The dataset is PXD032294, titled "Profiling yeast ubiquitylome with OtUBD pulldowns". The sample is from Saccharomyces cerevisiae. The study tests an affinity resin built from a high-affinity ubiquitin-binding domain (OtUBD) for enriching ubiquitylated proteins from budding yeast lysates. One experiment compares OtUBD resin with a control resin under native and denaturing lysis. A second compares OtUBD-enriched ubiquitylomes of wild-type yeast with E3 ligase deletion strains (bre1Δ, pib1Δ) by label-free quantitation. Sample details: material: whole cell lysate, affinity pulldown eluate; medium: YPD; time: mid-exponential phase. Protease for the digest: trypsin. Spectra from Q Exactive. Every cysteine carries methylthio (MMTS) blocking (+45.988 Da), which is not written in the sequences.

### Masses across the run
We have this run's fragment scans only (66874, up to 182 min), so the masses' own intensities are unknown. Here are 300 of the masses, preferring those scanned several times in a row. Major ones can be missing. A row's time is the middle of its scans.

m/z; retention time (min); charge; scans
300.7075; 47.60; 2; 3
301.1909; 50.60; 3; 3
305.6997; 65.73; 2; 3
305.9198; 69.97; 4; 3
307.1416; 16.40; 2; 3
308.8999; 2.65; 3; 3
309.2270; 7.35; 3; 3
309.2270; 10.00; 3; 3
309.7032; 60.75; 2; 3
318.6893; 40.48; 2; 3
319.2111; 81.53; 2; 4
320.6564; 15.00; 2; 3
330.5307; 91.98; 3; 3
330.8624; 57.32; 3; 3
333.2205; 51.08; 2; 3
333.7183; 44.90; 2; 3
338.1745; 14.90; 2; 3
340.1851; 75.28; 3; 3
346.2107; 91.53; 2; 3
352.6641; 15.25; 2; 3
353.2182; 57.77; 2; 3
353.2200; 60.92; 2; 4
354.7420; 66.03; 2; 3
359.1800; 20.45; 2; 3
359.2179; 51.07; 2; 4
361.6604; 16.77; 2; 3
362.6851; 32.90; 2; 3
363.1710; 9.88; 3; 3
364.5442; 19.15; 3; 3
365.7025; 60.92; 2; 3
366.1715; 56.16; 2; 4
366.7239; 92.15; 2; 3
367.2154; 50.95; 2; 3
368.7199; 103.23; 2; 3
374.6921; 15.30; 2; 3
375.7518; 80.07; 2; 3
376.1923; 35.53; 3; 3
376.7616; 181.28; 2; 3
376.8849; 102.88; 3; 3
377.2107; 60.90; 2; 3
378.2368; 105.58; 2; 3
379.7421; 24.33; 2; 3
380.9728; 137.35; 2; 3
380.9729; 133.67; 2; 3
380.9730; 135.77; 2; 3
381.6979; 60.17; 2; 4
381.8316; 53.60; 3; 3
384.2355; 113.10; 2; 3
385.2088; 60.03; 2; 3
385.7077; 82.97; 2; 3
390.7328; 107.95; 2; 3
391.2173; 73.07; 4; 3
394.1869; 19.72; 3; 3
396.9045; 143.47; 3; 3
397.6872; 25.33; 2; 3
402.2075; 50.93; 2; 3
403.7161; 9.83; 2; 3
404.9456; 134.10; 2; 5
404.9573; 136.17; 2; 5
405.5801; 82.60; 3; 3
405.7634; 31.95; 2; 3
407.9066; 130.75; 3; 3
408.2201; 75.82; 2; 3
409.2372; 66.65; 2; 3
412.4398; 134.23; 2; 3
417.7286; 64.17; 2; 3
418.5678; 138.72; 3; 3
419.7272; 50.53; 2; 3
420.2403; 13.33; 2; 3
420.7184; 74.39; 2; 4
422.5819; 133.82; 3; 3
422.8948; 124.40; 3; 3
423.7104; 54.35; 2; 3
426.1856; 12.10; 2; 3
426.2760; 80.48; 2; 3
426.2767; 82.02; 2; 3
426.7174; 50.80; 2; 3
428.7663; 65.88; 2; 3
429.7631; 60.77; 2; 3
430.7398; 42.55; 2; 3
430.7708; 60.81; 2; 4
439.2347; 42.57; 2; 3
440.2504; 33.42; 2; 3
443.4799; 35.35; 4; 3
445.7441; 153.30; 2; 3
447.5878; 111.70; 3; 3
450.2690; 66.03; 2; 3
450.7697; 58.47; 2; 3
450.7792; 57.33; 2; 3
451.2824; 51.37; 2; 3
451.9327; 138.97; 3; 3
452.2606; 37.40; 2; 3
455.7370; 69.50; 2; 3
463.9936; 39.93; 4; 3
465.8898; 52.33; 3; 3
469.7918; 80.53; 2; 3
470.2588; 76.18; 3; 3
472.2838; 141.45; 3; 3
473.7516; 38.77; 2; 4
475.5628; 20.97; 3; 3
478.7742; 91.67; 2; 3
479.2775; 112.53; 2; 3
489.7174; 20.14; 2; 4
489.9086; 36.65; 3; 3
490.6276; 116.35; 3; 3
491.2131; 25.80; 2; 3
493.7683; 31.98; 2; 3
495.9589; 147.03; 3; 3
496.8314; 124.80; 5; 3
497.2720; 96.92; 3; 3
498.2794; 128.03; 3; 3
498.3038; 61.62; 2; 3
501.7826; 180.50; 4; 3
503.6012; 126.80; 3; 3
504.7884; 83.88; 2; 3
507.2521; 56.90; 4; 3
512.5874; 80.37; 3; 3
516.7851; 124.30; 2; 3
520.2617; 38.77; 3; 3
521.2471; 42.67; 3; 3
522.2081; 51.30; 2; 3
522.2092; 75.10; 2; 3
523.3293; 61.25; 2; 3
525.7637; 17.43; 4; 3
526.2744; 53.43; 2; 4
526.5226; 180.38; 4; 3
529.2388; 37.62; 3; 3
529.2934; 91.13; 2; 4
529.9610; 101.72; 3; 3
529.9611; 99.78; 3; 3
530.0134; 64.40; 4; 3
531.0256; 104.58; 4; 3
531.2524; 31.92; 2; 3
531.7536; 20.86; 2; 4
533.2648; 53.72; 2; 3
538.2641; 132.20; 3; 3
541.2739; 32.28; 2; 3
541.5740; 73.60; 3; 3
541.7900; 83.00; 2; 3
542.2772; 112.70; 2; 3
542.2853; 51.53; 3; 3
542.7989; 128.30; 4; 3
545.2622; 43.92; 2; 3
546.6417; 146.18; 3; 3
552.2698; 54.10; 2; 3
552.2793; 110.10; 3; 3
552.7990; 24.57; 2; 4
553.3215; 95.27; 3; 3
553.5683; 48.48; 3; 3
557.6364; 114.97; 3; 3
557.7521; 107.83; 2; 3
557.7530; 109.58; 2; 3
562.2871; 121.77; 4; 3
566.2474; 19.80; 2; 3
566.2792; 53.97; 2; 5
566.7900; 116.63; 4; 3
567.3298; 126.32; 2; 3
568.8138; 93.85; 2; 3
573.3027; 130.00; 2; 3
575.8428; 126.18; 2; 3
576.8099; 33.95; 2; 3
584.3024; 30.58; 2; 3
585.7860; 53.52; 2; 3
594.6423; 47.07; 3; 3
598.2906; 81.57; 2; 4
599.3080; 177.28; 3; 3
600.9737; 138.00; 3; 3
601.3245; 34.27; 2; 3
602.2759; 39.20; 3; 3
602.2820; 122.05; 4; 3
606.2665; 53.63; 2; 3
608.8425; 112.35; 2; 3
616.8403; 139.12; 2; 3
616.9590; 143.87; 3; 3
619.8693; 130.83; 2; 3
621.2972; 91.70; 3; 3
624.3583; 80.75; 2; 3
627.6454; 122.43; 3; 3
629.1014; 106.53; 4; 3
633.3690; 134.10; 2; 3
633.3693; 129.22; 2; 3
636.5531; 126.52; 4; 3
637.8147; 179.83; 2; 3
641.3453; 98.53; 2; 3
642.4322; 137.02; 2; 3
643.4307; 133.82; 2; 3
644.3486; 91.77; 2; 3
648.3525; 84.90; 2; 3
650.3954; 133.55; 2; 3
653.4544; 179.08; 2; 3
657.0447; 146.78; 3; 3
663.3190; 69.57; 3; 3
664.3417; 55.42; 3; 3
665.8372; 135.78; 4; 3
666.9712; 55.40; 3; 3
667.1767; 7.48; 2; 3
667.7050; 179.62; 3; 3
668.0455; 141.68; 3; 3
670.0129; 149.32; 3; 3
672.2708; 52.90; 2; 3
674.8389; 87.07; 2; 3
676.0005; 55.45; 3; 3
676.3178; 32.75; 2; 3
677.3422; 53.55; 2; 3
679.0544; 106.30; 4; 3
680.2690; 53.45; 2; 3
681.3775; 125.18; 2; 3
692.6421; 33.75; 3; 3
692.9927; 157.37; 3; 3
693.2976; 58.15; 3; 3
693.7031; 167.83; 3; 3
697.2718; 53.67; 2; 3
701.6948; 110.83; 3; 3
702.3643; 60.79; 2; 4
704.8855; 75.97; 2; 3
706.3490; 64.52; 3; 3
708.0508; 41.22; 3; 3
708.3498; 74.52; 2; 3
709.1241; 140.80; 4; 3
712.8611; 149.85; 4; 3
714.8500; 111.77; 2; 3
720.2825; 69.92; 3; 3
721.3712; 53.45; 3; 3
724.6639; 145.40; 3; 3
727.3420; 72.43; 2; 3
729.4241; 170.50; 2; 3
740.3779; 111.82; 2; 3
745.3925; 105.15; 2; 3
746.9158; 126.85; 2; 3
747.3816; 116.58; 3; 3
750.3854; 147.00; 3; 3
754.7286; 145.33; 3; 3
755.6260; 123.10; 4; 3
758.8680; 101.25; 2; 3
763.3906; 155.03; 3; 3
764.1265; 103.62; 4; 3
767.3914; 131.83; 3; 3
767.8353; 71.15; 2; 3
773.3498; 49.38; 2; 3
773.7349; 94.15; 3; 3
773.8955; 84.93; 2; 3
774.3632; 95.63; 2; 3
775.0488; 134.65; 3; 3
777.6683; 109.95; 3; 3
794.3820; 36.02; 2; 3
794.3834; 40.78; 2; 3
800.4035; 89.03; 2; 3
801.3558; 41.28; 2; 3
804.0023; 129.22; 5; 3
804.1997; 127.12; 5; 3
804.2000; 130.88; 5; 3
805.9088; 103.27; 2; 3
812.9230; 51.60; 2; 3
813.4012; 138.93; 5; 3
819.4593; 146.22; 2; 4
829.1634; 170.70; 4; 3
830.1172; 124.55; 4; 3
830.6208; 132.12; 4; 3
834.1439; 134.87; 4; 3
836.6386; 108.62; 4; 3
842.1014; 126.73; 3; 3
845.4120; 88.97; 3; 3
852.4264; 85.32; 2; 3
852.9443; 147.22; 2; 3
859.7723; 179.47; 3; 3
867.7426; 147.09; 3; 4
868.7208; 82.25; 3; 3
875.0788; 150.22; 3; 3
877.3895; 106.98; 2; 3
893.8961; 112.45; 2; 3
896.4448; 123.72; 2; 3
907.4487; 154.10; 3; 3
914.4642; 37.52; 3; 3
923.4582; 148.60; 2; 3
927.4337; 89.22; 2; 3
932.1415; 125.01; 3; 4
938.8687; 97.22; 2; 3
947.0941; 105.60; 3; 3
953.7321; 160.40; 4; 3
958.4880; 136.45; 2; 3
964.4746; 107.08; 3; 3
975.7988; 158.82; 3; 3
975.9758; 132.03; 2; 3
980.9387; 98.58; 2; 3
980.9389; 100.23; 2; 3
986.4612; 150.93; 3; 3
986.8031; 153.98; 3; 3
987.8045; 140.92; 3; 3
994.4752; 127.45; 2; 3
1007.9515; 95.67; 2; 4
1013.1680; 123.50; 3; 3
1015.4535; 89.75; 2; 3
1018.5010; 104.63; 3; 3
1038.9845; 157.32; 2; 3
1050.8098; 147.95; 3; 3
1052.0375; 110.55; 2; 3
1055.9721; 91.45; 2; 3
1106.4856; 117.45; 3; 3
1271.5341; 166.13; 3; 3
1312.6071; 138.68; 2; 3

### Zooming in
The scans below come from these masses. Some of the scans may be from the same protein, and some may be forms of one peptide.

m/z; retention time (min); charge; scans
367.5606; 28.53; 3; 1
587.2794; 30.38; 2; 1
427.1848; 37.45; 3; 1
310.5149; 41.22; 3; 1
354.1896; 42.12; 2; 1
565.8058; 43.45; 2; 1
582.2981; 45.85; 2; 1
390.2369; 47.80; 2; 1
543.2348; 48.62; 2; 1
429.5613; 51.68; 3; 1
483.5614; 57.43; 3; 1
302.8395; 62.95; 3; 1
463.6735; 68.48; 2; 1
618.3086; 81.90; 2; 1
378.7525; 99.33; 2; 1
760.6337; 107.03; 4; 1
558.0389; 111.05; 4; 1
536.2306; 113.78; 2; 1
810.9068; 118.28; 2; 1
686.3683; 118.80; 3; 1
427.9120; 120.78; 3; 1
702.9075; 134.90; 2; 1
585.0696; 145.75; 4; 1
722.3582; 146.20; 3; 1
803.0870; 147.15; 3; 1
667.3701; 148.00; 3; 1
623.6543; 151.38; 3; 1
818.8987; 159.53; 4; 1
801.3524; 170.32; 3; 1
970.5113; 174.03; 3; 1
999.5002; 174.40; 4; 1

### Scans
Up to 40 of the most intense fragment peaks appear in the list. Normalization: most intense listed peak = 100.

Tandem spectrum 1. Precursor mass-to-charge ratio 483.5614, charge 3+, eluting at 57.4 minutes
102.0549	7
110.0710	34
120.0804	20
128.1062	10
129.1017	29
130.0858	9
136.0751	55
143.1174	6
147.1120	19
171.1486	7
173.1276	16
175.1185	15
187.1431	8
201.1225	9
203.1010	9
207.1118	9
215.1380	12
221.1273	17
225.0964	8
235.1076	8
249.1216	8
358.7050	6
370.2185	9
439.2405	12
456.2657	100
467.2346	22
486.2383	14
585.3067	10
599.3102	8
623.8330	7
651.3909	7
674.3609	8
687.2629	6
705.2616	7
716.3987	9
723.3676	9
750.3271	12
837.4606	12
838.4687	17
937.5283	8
Rank 1: YDTIEHSPEMVK
Assignment confidence: 0.60
Ion assignments: 147.1120 y1, 129.1017 y1-H2O, 130.0858 y1-NH3, 585.3067 y5-H2O, 102.0549 imm. E, 110.0710 imm. H, 136.0751 imm. Y

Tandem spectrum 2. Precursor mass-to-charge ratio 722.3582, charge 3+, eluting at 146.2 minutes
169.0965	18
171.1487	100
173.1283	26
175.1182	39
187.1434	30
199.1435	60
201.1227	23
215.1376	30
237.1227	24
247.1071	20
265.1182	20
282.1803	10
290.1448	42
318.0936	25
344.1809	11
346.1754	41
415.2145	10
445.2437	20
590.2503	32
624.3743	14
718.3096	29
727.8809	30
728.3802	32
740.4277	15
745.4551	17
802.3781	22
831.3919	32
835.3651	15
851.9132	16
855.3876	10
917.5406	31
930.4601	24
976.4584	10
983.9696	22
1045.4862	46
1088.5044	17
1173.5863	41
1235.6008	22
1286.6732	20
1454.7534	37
Rank 1: VVYTVCPALKDVIQANDDR
Assignment confidence: 0.90
Ion assignments: 175.1182 y1, 290.1448 y2, 590.2503 y5, 718.3096 y6, 831.3919 y7, 930.4601 y8, 1045.4862 y9, 1173.5863 y10, 1286.6732 y11, 1454.7534 y13, 727.8809 y13²⁺, 802.3781 y14²⁺, 851.9132 y15²⁺, 983.9696 y17²⁺, 199.1435 b2, 1235.6008 b11, 445.2437 b4-H2O, 171.1487 a2, 169.0965 int(PA), 173.1283 int(TV-CO), 201.1227 int(TV), 237.1227 int(YT-CO), 247.1071 int(YT-H2O), 265.1182 int(YT), 282.1803 int(PAL), 318.0936 int(CPA), 728.3802 y13²⁺+i

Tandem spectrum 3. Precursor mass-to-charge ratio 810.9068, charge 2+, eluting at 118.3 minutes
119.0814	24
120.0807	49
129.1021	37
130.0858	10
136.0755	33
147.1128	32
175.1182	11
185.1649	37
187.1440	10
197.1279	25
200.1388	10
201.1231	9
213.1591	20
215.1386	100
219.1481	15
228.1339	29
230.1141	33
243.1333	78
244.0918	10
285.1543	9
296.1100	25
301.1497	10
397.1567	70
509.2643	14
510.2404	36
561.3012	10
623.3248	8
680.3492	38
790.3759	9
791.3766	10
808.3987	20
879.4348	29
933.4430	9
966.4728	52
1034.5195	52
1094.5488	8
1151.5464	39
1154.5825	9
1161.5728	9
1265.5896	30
Rank 1: ELLNGQSAQGLITCK
Assignment confidence: 0.99
Ion assignments: 147.1128 y1, 296.1100 y2, 397.1567 y3, 510.2404 y4, 623.3248 y5, 680.3492 y6, 808.3987 y7, 879.4348 y8, 966.4728 y9, 1094.5488 y10, 1151.5464 y11, 1265.5896 y12, 243.1333 b2, 129.1021 y1-H2O, 130.0858 y1-NH3, 791.3766 y7-NH3, 509.2643 b5-H2O, 215.1386 a2, 200.1388 int(LN-CO), 228.1339 int(LN), 285.1543 int(LNG)

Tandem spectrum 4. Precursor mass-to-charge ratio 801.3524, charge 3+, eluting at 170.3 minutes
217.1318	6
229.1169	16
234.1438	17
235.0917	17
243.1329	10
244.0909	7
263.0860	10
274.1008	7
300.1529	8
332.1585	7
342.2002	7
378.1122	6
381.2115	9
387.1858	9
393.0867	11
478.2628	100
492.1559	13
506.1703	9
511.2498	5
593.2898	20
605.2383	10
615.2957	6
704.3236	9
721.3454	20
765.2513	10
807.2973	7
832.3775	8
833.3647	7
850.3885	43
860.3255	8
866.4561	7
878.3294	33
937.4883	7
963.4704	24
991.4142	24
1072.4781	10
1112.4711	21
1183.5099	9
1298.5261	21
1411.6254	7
Rank 1: ICDQVSDAILDACLEQDPFSK
Assignment confidence: 0.99
Ion assignments: 234.1438 y2, 381.2115 y3, 478.2628 y4, 593.2898 y5, 721.3454 y6, 850.3885 y7, 963.4704 y8, 1112.4711 y9, 1183.5099 y10, 1298.5261 y11, 1411.6254 y12, 263.0860 b2, 378.1122 b3, 506.1703 b4, 605.2383 b5, 807.2973 b7, 878.3294 b8, 991.4142 b9, 704.3236 y6-NH3, 832.3775 y7-H2O, 833.3647 y7-NH3, 860.3255 b8-H2O, 235.0917 a2, 229.1169 int(LD), 243.1329 int(LE), 244.0909 int(DQ), 274.1008 int(SDA), 300.1529 int(DAI), 332.1585 int(PFS), 342.2002 int(ILD), 387.1858 int(SDAI), 393.0867 int(CDQ), 492.1559 int(CDQV)

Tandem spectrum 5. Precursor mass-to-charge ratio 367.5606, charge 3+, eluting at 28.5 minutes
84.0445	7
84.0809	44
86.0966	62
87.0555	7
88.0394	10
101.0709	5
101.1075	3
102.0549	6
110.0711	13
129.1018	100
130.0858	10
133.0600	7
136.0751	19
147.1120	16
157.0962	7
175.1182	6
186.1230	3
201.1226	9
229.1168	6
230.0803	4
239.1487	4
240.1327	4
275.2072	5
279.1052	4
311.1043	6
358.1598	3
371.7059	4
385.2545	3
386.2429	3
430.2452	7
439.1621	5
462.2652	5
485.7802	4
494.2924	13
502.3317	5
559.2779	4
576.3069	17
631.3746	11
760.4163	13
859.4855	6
Rank 1: IKVEEVQKK
Assignment confidence: 0.99
Ion assignments: 147.1120 y1, 275.2072 y2, 502.3317 y4, 631.3746 y5, 760.4163 y6, 859.4855 y7, 430.2452 y7²⁺, 494.2924 y8²⁺, 129.1018 y1-H2O, 130.0858 y1-NH3, 385.2545 y3-H2O, 371.7059 y6-H2O²⁺, 485.7802 y8-NH3²⁺, 358.1598 int(VEE), 84.0445 imm. E-H2O, 84.0809 imm. K-NH3, 86.0966 imm. L/I, 101.0709 imm. Q, 101.1075 imm. K, 102.0549 imm. E

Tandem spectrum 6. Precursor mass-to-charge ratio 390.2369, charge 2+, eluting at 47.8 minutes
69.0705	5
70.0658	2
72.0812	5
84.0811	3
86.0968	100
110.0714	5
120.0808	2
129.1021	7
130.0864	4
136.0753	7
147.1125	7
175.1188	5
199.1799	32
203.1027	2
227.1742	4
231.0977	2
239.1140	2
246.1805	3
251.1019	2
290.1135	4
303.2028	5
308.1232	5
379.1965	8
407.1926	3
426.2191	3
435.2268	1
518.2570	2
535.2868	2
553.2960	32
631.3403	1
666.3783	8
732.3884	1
Rank 1: IIYSGVK
Assignment confidence: 0.98
Ion assignments: 147.1125 y1, 246.1805 y2, 303.2028 y3, 553.2960 y5, 666.3783 y6, 227.1742 b2, 129.1021 y1-H2O, 130.0864 y1-NH3, 535.2868 y5-H2O, 199.1799 a2, 251.1019 int(YS), 290.1135 int(YSG-H2O), 308.1232 int(YSG), 407.1926 int(YSGV), 72.0812 imm. V, 84.0811 imm. K-NH3, 86.0968 imm. L/I, 136.0753 imm. Y

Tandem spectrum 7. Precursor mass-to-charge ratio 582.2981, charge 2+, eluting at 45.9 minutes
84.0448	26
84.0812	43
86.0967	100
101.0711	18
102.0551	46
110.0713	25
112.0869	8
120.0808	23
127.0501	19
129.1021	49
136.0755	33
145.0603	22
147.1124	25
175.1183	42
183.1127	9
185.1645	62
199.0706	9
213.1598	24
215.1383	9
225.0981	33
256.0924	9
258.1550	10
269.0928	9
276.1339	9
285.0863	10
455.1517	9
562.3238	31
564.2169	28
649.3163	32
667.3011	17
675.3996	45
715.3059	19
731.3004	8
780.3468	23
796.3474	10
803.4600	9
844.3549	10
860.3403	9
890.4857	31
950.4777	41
Rank 1: GSESQLNSTLK
Assignment confidence: 0.99
Ion assignments: 147.1124 y1, 562.3238 y5, 675.3996 y6, 803.4600 y7, 890.4857 y8, 145.0603 b2, 129.1021 y1-H2O, 127.0501 b2-H2O, 256.0924 b3-H2O, 84.0448 imm. E-H2O, 84.0812 imm. K-NH3, 86.0967 imm. L/I, 101.0711 imm. Q, 102.0551 imm. E

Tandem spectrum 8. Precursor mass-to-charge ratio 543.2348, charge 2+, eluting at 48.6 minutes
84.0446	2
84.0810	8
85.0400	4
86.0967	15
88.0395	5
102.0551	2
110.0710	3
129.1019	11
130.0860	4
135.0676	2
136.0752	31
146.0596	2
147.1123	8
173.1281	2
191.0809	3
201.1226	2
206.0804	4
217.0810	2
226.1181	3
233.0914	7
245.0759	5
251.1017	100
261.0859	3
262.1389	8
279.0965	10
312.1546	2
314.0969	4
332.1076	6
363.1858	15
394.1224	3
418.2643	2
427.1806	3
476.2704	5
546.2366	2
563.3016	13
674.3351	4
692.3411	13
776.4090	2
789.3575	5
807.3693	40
Rank 1: DYDESLTDK
Assignment confidence: 0.99
Ion assignments: 147.1123 y1, 262.1389 y2, 363.1858 y3, 476.2704 y4, 563.3016 y5, 692.3411 y6, 807.3693 y7, 279.0965 b2, 394.1224 b3, 129.1019 y1-H2O, 130.0860 y1-NH3, 674.3351 y6-H2O, 789.3575 y7-H2O, 261.0859 b2-H2O, 88.0395 a1, 251.1017 a2, 173.1281 int(SL-CO), 201.1226 int(SL), 217.0810 int(ES), 245.0759 int(DE), 314.0969 int(DES-H2O), 332.1076 int(DES), 84.0446 imm. E-H2O, 84.0810 imm. K-NH3, 86.0967 imm. L/I, 102.0551 imm. E, 136.0752 imm. Y

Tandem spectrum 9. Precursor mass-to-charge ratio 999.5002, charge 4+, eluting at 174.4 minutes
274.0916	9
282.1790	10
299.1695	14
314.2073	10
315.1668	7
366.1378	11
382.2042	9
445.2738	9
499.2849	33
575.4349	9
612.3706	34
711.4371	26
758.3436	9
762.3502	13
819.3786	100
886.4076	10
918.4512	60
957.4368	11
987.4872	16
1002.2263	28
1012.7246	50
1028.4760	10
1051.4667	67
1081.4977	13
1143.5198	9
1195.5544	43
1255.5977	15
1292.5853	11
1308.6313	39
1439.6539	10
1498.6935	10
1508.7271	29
Rank 1: VAQSLIVPTNTGNM(ox)YTASVYAAFASLLNYVGSDDLQGK
Assignment confidence: 0.90
Ion assignments: 445.2738 y4, 762.3502 y7, 819.3786 y8, 918.4512 y9, 1081.4977 y10, 1195.5544 y11, 1308.6313 y12, 1508.7271 y14, 299.1695 b3, 499.2849 b5, 612.3706 b6, 711.4371 b7, 315.1668 y3-NH3, 314.2073 int(SLI)

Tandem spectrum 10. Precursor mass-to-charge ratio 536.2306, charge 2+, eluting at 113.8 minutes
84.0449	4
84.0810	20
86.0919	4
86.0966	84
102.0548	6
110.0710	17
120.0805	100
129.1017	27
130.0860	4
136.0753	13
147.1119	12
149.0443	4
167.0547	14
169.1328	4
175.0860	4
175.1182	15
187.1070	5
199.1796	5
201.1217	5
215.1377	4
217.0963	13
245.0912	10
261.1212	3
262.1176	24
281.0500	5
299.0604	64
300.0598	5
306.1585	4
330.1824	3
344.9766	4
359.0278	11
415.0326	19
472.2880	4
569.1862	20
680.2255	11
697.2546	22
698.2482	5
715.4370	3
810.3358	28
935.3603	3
Rank 1: FNLQNCMR
Assignment confidence: 0.98
Ion assignments: 175.1182 y1, 306.1585 y2, 697.2546 y5, 810.3358 y6, 262.1176 b2, 680.2255 y5-NH3, 245.0912 b2-NH3, 84.0449 imm. Q-NH3, 86.0966 imm. L/I, 120.0805 imm. F

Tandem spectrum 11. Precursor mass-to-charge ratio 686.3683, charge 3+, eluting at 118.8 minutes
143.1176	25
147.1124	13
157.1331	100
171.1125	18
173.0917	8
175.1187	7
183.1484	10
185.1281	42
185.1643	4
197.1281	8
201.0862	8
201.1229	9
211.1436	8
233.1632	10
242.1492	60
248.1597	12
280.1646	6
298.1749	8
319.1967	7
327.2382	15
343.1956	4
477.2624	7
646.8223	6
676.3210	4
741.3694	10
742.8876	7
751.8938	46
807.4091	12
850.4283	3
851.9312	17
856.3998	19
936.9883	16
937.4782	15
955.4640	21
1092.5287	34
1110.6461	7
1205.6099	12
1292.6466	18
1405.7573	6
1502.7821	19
Rank 1: AIGIAEPLSLHVDTYGTATK
Assignment confidence: 0.99
Ion assignments: 147.1124 y1, 248.1597 y2, 319.1967 y3, 477.2624 y5, 741.3694 y7, 856.3998 y8, 955.4640 y9, 1092.5287 y10, 1205.6099 y11, 1292.6466 y12, 646.8223 y12²⁺, 1502.7821 y14, 751.8938 y14²⁺, 851.9312 y16²⁺, 936.9883 y18²⁺, 185.1281 b2, 242.1492 b3, 742.8876 y14-H2O²⁺, 807.4091 y15-H2O²⁺, 157.1331 a2, 143.1176 int(IG-CO), 171.1125 int(IG), 173.0917 int(TA), 183.1484 int(PL-CO), 201.0862 int(AE), 201.1229 int(LS), 211.1436 int(PL), 280.1646 int(PLS-H2O), 298.1749 int(PLS)

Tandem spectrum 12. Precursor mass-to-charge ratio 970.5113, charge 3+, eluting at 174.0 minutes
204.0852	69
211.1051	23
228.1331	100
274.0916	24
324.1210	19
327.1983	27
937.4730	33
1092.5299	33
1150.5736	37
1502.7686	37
Rank 1: VQVQFSYAIGIAEPLSLHVDTYGTATK at M+1
Assignment confidence: 0.60
Ion assignments: 1092.5299 y10, 1502.7686 y14, 228.1331 b2, 327.1983 b3, 937.4730 y9-H2O, 211.1051 b2-NH3

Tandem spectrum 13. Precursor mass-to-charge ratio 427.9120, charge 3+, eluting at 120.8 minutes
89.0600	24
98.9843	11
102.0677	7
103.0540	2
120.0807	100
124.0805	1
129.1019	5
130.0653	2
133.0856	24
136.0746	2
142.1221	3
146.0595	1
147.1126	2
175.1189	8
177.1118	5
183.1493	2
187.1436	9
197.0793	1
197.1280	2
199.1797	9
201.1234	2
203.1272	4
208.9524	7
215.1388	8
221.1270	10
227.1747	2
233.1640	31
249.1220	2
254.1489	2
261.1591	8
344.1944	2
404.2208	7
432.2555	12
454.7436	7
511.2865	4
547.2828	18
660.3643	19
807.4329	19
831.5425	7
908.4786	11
Rank 1: FLLTFIDKER
Assignment confidence: 0.99
Ion assignments: 175.1189 y1, 432.2555 y3, 547.2828 y4, 660.3643 y5, 807.4329 y6, 404.2208 y6²⁺, 908.4786 y7, 454.7436 y7²⁺, 511.2865 y8²⁺, 261.1591 b2, 233.1640 a2, 187.1436 int(LT-CO), 197.1280 int(LT-H2O), 199.1797 int(LL-CO), 215.1388 int(LT), 221.1270 int(TF-CO), 227.1747 int(LL), 249.1220 int(TF), 120.0807 imm. F

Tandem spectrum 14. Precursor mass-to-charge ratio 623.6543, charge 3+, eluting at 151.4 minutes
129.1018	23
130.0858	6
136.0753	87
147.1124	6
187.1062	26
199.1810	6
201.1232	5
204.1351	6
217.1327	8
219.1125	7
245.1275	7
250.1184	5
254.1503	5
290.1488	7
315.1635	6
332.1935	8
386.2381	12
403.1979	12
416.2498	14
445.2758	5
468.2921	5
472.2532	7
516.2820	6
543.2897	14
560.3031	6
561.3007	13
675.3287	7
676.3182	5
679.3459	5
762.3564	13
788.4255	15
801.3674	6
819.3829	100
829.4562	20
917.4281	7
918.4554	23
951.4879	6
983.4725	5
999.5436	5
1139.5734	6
Relative to scan 9, the neutral mass is about 2126.03 Da lighter. Shared peaks include that scan's y4, y7, y8 and y9.
Rank 1: AAFASLLNYVGSDDLQGK
Assignment confidence: 0.99
Ion assignments: 147.1124 y1, 204.1351 y2, 332.1935 y3, 445.2758 y4, 560.3031 y5, 675.3287 y6, 762.3564 y7, 819.3829 y8, 918.4554 y9, 290.1488 b3, 561.3007 b6, 788.4255 b8, 951.4879 b9, 129.1018 y1-H2O, 130.0858 y1-NH3, 187.1062 y2-NH3, 315.1635 y3-NH3, 801.3674 y8-H2O, 543.2897 b6-H2O, 201.1232 int(SL), 219.1125 int(AF), 136.0753 imm. Y

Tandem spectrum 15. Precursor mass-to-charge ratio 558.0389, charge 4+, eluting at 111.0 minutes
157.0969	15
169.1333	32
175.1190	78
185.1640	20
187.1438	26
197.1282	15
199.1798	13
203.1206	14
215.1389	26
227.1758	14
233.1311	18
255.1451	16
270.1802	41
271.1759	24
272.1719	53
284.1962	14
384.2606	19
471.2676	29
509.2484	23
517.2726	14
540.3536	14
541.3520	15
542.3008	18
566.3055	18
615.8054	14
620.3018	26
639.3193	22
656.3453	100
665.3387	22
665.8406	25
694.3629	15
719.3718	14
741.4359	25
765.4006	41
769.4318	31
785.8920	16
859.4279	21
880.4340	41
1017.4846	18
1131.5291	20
Rank 1: RLNSANLMVVNHDAQFFPR
Assignment confidence: 0.99
Ion assignments: 175.1190 y1, 272.1719 y2, 566.3055 y4, 694.3629 y5, 765.4006 y6, 880.4340 y7, 1017.4846 y8, 509.2484 y8²⁺, 1131.5291 y9, 615.8054 y10²⁺, 665.3387 y11²⁺, 471.2676 b4, 542.3008 b5, 656.3453 b6, 769.4318 b7, 255.1451 y2-NH3, 639.3193 b6-NH3, 741.4359 a7, 665.8406 y11²⁺+i

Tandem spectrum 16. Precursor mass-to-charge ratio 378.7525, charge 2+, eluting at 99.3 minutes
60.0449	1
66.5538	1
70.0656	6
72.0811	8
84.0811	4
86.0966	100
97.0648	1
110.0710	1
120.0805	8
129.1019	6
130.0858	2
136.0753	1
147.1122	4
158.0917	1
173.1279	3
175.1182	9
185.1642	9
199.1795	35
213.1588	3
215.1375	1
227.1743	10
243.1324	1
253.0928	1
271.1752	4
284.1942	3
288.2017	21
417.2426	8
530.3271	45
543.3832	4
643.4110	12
Rank 1: ILLNVGK
Assignment confidence: 0.98
Ion assignments: 147.1122 y1, 417.2426 y4, 530.3271 y5, 643.4110 y6, 227.1743 b2, 129.1019 y1-H2O, 130.0858 y1-NH3, 199.1795 a2, 72.0811 imm. V, 84.0811 imm. K-NH3, 86.0966 imm. L/I

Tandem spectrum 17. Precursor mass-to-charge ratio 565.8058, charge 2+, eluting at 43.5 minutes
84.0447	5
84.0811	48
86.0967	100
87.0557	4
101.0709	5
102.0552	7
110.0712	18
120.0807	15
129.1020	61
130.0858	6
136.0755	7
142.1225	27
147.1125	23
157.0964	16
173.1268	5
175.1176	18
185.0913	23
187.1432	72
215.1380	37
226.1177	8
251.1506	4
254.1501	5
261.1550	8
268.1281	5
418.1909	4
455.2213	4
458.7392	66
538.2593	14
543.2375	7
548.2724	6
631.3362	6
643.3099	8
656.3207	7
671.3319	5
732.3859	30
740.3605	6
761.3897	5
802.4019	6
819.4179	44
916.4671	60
Rank 1: ITPSTEQLNK
Assignment confidence: 0.99
Ion assignments: 147.1125 y1, 261.1550 y2, 631.3362 y5, 732.3859 y6, 819.4179 y7, 916.4671 y8, 458.7392 y8²⁺, 215.1380 b2, 129.1020 y1-H2O, 130.0858 y1-NH3, 187.1432 a2, 157.0964 int(PS-CO), 185.0913 int(PS), 543.2375 int(PSTEQ), 656.3207 int(PSTEQL), 84.0447 imm. E-H2O, 84.0811 imm. K-NH3, 86.0967 imm. L/I, 87.0557 imm. N, 101.0709 imm. Q, 102.0552 imm. E

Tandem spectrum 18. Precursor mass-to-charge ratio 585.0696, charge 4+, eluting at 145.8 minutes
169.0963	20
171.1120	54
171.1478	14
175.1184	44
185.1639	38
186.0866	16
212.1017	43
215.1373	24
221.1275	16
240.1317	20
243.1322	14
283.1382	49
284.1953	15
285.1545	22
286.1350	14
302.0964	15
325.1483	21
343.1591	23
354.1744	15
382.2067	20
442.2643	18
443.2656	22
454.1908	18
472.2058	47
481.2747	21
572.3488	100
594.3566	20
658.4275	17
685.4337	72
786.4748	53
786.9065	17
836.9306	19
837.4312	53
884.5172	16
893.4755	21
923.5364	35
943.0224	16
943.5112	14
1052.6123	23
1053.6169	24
Rank 1: APNAVVITFEKEDHTLGNLIR
Assignment confidence: 0.99
Ion assignments: 175.1184 y1, 572.3488 y5, 685.4337 y6, 786.4748 y7, 923.5364 y8, 836.9306 y14²⁺, 893.4755 y15²⁺, 169.0963 b2, 283.1382 b3, 354.1744 b4, 285.1545 int(NAV), 382.2067 int(PNAV), 481.2747 int(PNAVV), 594.3566 int(PNAVVI)

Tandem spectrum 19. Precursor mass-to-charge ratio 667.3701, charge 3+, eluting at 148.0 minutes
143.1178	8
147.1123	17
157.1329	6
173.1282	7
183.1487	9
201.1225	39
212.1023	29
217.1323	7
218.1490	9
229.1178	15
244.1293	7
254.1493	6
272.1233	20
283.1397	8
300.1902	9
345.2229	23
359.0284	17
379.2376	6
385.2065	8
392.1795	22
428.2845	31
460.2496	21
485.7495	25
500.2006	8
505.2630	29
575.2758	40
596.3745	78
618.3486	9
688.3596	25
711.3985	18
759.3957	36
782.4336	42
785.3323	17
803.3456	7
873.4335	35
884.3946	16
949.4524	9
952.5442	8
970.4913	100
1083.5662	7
Rank 1: IDYILLETSGIADPAPIAK
Assignment confidence: 0.99
Ion assignments: 147.1123 y1, 218.1490 y2, 428.2845 y4, 596.3745 y6, 711.3985 y7, 782.4336 y8, 952.5442 y10, 229.1178 b2, 392.1795 b3, 505.2630 b4, 618.3486 b5, 201.1225 a2

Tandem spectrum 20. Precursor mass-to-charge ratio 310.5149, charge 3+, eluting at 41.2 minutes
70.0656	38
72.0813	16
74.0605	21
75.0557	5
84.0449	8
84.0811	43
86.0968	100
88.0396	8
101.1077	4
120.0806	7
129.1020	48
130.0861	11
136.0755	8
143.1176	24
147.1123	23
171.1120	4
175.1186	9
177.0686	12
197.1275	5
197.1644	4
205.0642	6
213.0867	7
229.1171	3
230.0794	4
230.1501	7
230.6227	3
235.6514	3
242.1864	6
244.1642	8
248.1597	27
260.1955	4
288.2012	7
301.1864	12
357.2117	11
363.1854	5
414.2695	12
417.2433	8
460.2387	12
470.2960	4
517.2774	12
Rank 1: LKIDPDTK
Assignment confidence: 0.99
Ion assignments: 147.1123 y1, 74.0605 y1²⁺, 248.1597 y2, 363.1854 y3, 460.2387 y4, 230.6227 y4²⁺, 242.1864 b2, 470.2960 b4, 235.6514 b4²⁺, 129.1020 y1-H2O, 130.0861 y1-NH3, 230.1501 y2-H2O, 213.0867 int(DP), 229.1171 int(ID), 357.2117 int(KID), 70.0656 imm. P, 84.0811 imm. K-NH3, 86.0968 imm. L/I, 88.0396 imm. D, 101.1077 imm. K

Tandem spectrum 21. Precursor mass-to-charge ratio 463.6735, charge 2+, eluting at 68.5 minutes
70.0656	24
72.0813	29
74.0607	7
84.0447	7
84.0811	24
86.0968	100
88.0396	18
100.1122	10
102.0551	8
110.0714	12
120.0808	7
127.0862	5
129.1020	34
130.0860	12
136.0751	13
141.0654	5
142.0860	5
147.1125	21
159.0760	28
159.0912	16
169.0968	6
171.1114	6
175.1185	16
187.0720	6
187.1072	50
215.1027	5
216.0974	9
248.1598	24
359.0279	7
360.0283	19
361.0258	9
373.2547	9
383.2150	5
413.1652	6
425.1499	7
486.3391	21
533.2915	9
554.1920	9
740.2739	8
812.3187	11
Rank 1: DAWECEK
Assignment confidence: 0.99
Ion assignments: 147.1125 y1, 425.1499 y3, 554.1920 y4, 740.2739 y5, 187.0720 b2, 129.1020 y1-H2O, 130.0860 y1-NH3, 88.0396 a1, 159.0760 a2, 84.0447 imm. E-H2O, 84.0811 imm. K-NH3, 102.0551 imm. E, 159.0912 imm. W

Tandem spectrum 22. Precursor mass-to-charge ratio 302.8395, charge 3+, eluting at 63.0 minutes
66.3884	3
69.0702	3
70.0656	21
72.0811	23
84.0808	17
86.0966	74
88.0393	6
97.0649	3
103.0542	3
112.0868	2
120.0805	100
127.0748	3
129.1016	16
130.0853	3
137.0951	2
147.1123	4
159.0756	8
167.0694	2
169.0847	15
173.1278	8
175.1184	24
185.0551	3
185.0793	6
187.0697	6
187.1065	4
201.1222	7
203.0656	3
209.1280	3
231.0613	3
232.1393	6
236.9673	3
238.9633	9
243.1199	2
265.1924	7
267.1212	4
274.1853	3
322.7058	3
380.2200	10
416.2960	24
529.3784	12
Rank 1: FDDILKR
Assignment confidence: 0.98
Ion assignments: 175.1184 y1, 416.2960 y3, 529.3784 y4, 265.1924 y4²⁺, 322.7058 y5²⁺, 380.2200 y6²⁺, 203.0656 int(DD-CO), 231.0613 int(DD), 84.0808 imm. K-NH3, 86.0966 imm. L/I, 88.0393 imm. D, 112.0868 imm. R-NH3, 120.0805 imm. F

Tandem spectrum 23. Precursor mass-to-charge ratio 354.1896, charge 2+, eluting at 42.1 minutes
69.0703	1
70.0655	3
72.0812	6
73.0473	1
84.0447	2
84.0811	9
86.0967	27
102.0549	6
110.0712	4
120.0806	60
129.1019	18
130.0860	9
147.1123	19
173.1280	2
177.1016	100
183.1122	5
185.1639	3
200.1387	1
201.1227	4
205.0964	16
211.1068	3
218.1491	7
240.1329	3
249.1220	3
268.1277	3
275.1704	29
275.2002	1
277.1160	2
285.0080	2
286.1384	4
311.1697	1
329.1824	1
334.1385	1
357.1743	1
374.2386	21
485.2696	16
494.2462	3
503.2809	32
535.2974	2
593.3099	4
Rank 1: GFEVGAK
Assignment confidence: 0.99
Ion assignments: 147.1123 y1, 218.1491 y2, 275.1704 y3, 374.2386 y4, 503.2809 y5, 205.0964 b2, 334.1385 b3, 129.1019 y1-H2O, 130.0860 y1-NH3, 200.1387 y2-H2O, 201.1227 y2-NH3, 485.2696 y5-H2O, 177.1016 a2, 249.1220 int(FE-CO), 268.1277 int(EVG-H2O), 277.1160 int(FE), 286.1384 int(EVG), 357.1743 int(EVGA), 72.0812 imm. V, 84.0447 imm. E-H2O, 84.0811 imm. K-NH3, 102.0549 imm. E, 120.0806 imm. F

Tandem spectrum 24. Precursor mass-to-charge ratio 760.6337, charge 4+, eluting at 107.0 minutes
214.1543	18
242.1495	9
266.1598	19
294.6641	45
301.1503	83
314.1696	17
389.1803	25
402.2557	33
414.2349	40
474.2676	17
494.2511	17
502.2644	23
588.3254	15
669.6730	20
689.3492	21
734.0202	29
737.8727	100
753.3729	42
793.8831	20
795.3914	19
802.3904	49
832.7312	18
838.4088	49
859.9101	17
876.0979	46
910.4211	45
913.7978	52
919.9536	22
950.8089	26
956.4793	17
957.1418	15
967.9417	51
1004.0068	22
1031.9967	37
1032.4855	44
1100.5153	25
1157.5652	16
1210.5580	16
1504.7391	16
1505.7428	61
Rank 1: TAQLIEALHKDTDEPSGFVVANDADARR
Assignment confidence: 0.99
Ion assignments: 402.2557 y3, 588.3254 y5, 294.6641 y5²⁺, 494.2511 y9²⁺, 689.3492 y13²⁺, 737.8727 y14²⁺, 802.3904 y15²⁺, 859.9101 y16²⁺, 910.4211 y17²⁺, 967.9417 y18²⁺, 1031.9967 y19²⁺, 1100.5153 y20²⁺, 734.0202 y20³⁺, 795.3914 y22³⁺, 838.4088 y23³⁺, 876.0979 y24³⁺, 913.7978 y25³⁺, 956.4793 y26³⁺, 301.1503 b3, 414.2349 b4, 793.8831 y15-NH3²⁺, 214.1543 int(QL-CO), 242.1495 int(QL), 266.1598 int(HK), 314.1696 int(IEA), 389.1803 int(PSGF)

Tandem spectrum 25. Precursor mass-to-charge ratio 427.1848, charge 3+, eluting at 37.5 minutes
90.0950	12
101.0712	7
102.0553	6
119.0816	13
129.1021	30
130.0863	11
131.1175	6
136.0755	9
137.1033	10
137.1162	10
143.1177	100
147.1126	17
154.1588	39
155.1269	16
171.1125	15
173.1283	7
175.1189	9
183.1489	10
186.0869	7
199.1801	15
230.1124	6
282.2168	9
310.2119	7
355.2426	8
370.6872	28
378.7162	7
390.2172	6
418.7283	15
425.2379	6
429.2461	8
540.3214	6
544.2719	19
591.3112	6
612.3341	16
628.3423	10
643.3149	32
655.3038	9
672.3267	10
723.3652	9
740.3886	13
Rank 1: no confident match

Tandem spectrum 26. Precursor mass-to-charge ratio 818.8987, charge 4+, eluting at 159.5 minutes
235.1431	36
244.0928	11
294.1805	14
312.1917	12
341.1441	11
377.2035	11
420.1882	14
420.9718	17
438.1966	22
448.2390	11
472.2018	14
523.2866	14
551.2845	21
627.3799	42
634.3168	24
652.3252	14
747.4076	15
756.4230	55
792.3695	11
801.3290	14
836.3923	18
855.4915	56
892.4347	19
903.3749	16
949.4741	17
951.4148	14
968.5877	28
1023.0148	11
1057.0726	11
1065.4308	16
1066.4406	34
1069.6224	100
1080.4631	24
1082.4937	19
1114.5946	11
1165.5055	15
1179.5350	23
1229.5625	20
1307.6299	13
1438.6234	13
Rank 1: VYPHQQNTGGFFITVFEKVEDSTEAATEK
Assignment confidence: 0.90
Ion assignments: 377.2035 y3, 448.2390 y4, 836.3923 y8, 951.4148 y9, 1080.4631 y10, 1179.5350 y11, 1307.6299 y12, 792.3695 y14²⁺, 892.4347 y16²⁺, 1082.4937 b10, 1229.5625 b11, 235.1431 a2

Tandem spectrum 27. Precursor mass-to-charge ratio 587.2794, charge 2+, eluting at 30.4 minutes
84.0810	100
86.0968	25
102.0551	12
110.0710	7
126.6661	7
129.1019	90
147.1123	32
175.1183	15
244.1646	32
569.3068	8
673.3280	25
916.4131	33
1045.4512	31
Rank 1: KENETAYYR
Assignment confidence: 0.99
Ion assignments: 175.1183 y1, 916.4131 y7, 1045.4512 y8, 673.3280 b6, 84.0810 imm. K-NH3, 102.0551 imm. E

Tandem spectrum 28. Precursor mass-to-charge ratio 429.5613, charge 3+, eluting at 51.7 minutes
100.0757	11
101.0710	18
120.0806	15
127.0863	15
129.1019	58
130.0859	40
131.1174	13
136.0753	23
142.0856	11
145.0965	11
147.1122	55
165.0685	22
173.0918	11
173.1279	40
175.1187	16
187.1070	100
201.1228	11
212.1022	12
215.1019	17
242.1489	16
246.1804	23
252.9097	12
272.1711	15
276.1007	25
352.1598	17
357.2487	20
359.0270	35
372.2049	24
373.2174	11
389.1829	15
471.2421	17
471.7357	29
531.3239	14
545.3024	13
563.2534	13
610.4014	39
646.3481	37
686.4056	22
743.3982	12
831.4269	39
Rank 1: DVIQANDDRLK
Assignment confidence: 0.99
Ion assignments: 147.1122 y1, 531.3239 y4, 646.3481 y5, 831.4269 y7, 215.1019 b2, 129.1019 y1-H2O, 130.0859 y1-NH3, 471.2421 y8-H2O²⁺, 471.7357 y8-NH3²⁺, 187.1070 a2, 101.0710 imm. Q

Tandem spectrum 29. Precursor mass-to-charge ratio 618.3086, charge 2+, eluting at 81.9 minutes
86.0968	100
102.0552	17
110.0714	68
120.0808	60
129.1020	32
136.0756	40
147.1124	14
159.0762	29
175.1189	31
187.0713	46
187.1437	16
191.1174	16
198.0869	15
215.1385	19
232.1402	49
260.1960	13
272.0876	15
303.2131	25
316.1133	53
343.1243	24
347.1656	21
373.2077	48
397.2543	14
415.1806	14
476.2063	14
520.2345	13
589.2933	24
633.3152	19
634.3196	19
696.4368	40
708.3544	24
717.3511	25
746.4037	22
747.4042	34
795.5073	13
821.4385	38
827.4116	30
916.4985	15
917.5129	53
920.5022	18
Rank 1: DAEVISTFPEK
Assignment confidence: 0.99
Ion assignments: 147.1124 y1, 373.2077 y3, 708.3544 y6, 821.4385 y7, 920.5022 y8, 187.0713 b2, 316.1133 b3, 415.1806 b4, 129.1020 y1-H2O, 159.0762 a2, 86.0968 imm. L/I, 102.0552 imm. E, 120.0808 imm. F

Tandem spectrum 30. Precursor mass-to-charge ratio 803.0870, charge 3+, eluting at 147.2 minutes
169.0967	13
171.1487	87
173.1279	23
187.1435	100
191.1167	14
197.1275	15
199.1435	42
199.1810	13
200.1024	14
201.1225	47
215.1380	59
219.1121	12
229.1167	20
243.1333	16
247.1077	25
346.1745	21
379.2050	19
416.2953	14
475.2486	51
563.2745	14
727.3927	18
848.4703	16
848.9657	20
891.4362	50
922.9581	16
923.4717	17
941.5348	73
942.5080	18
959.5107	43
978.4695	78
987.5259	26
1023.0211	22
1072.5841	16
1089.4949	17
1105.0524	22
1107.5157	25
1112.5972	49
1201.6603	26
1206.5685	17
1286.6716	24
Rank 1: VVYTVCPALKDVIQANDDRLK at M+1
Assignment confidence: 0.90
Ion assignments: 416.2953 y3, 1072.5841 y9, 1286.6716 y11, 848.4703 y15²⁺, 922.9581 y16²⁺, 1023.0211 y18²⁺, 199.1435 b2, 171.1487 a2, 848.9657 y15²⁺+i

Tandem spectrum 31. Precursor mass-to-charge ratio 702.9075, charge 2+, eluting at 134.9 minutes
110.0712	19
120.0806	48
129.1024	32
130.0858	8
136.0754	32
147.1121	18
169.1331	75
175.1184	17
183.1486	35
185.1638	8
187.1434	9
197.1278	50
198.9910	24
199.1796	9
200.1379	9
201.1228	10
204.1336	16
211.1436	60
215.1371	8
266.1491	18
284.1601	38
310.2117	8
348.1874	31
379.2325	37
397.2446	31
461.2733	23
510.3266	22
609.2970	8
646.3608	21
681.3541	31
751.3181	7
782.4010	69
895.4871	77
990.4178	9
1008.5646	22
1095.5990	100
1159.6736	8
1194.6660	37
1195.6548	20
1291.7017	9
Rank 1: IPVSIITGYLGSGK
Assignment confidence: 0.99
Ion assignments: 147.1121 y1, 204.1336 y2, 348.1874 y4, 461.2733 y5, 681.3541 y7, 782.4010 y8, 895.4871 y9, 1008.5646 y10, 1095.5990 y11, 1194.6660 y12, 646.3608 y13²⁺, 211.1436 b2, 310.2117 b3, 397.2446 b4, 510.3266 b5, 129.1024 y1-H2O, 130.0858 y1-NH3, 379.2325 b4-H2O, 183.1486 a2, 169.1331 int(PV-CO), 187.1434 int(IT-CO), 197.1278 int(PV), 201.1228 int(SI), 215.1371 int(IT), 266.1491 int(PVS-H2O), 284.1601 int(PVS), 136.0754 imm. Y

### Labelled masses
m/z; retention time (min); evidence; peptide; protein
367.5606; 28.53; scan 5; IKVEEVQKK; NCL1
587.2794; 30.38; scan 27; KENETAYYR; YHR045W
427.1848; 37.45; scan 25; unassigned; -
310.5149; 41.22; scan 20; LKIDPDTK; RPB11
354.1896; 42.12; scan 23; GFEVGAK; GPD1
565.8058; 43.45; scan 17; ITPSTEQLNK; YHR045W
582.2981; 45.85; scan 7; GSESQLNSTLK; YCS4
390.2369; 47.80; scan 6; IIYSGVK; NCL1
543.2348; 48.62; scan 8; DYDESLTDK; ERG13
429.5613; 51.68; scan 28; DVIQANDDRLK; NCL1
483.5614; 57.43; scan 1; YDTIEHSPEMVK (uncertain); ZNG1, if the peptide is right
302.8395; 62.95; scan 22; FDDILKR; UGA3
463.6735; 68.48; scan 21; DAWECEK; GPD1
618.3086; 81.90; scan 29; DAEVISTFPEK; YHR045W
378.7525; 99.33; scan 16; ILLNVGK; UGA3
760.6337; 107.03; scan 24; TAQLIEALHKDTDEPSGFVVANDADARR; NCL1
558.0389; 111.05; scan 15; RLNSANLMVVNHDAQFFPR; NCL1
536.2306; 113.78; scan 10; FNLQNCMR; NCL1
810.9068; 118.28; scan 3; ELLNGQSAQGLITCK; GPD1
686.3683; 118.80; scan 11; AIGIAEPLSLHVDTYGTATK; SAM2 (or a close relative)
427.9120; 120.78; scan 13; FLLTFIDKER; YCS4
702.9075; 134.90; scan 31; IPVSIITGYLGSGK; ZNG1
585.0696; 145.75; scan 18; APNAVVITFEKEDHTLGNLIR; RPB11
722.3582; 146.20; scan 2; VVYTVCPALKDVIQANDDR; NCL1
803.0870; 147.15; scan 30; VVYTVCPALKDVIQANDDRLK at M+1; NCL1
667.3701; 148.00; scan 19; IDYILLETSGIADPAPIAK; ZNG1
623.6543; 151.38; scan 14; AAFASLLNYVGSDDLQGK; ERG13
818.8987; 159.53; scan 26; VYPHQQNTGGFFITVFEKVEDSTEAATEK; NCL1
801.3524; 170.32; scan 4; ICDQVSDAILDACLEQDPFSK; SAM2
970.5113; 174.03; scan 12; VQVQFSYAIGIAEPLSLHVDTYGTATK at M+1 (uncertain); SAM2 (or a close relative), if the peptide is right
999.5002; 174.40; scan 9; VAQSLIVPTNTGNM(ox)YTASVYAAFASLLNYVGSDDLQGK; ERG13

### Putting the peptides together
- Scans 2, 5, 6, 10, 15, 24, 26, 28 and 30: 9 peptides of Multisite-specific tRNA:(cytosine-C(5))-methyltransferase (NCL1, P38205). These scans cover residues 180-207, 217-235, 385-421, 439-447 and 499-526 of its 684 residues.
- Scans 3, 21 and 23: 3 peptides of Glycerol-3-phosphate dehydrogenase [NAD(+)] 1 (GPD1, Q00055). These scans cover residues 153-159 and 324-345 of its 391 residues.
- Scans 4 and 11: 2 peptides of S-adenosylmethionine synthase 2 (SAM2, P19358). These scans cover residues 22-42 and 310-329 of its 384 residues. 1 of the peptides could also come from a close relative. Scan 12 may belong here too.
- Scans 7 and 13: 2 peptides of Condensin complex subunit 1 (YCS4, Q06156). These scans cover residues 450-460 and 1113-1122 of its 1176 residues.
- Scans 8, 9 and 14: 3 peptides of Hydroxymethylglutaryl-CoA synthase (ERG13, P54839). These scans cover residues 333-341 and 359-396 of its 491 residues.
- Scans 16 and 22: 2 peptides of Transcription factor (UGA3, A6ZXG0). These scans cover residues 237-243 and 479-485 of its 528 residues.
- Scans 17, 27 and 29: 3 peptides of Putative uncharacterized protein YHR045W (YHR045W, P38775). These scans cover residues 51-59, 403-413 and 424-433 of its 560 residues.
- Scans 18 and 20: 2 peptides of DNA-directed RNA polymerase II subunit RPB11 (RPB11, P38902). These scans cover residues 19-47 of its 120 residues.
- Scans 19 and 31: 2 peptides of Zinc-regulated GTPase metalloprotein activator 1 (ZNG1, P53729). These scans cover residues 71-84 and 160-178 of its 429 residues. Scan 1 may belong here too.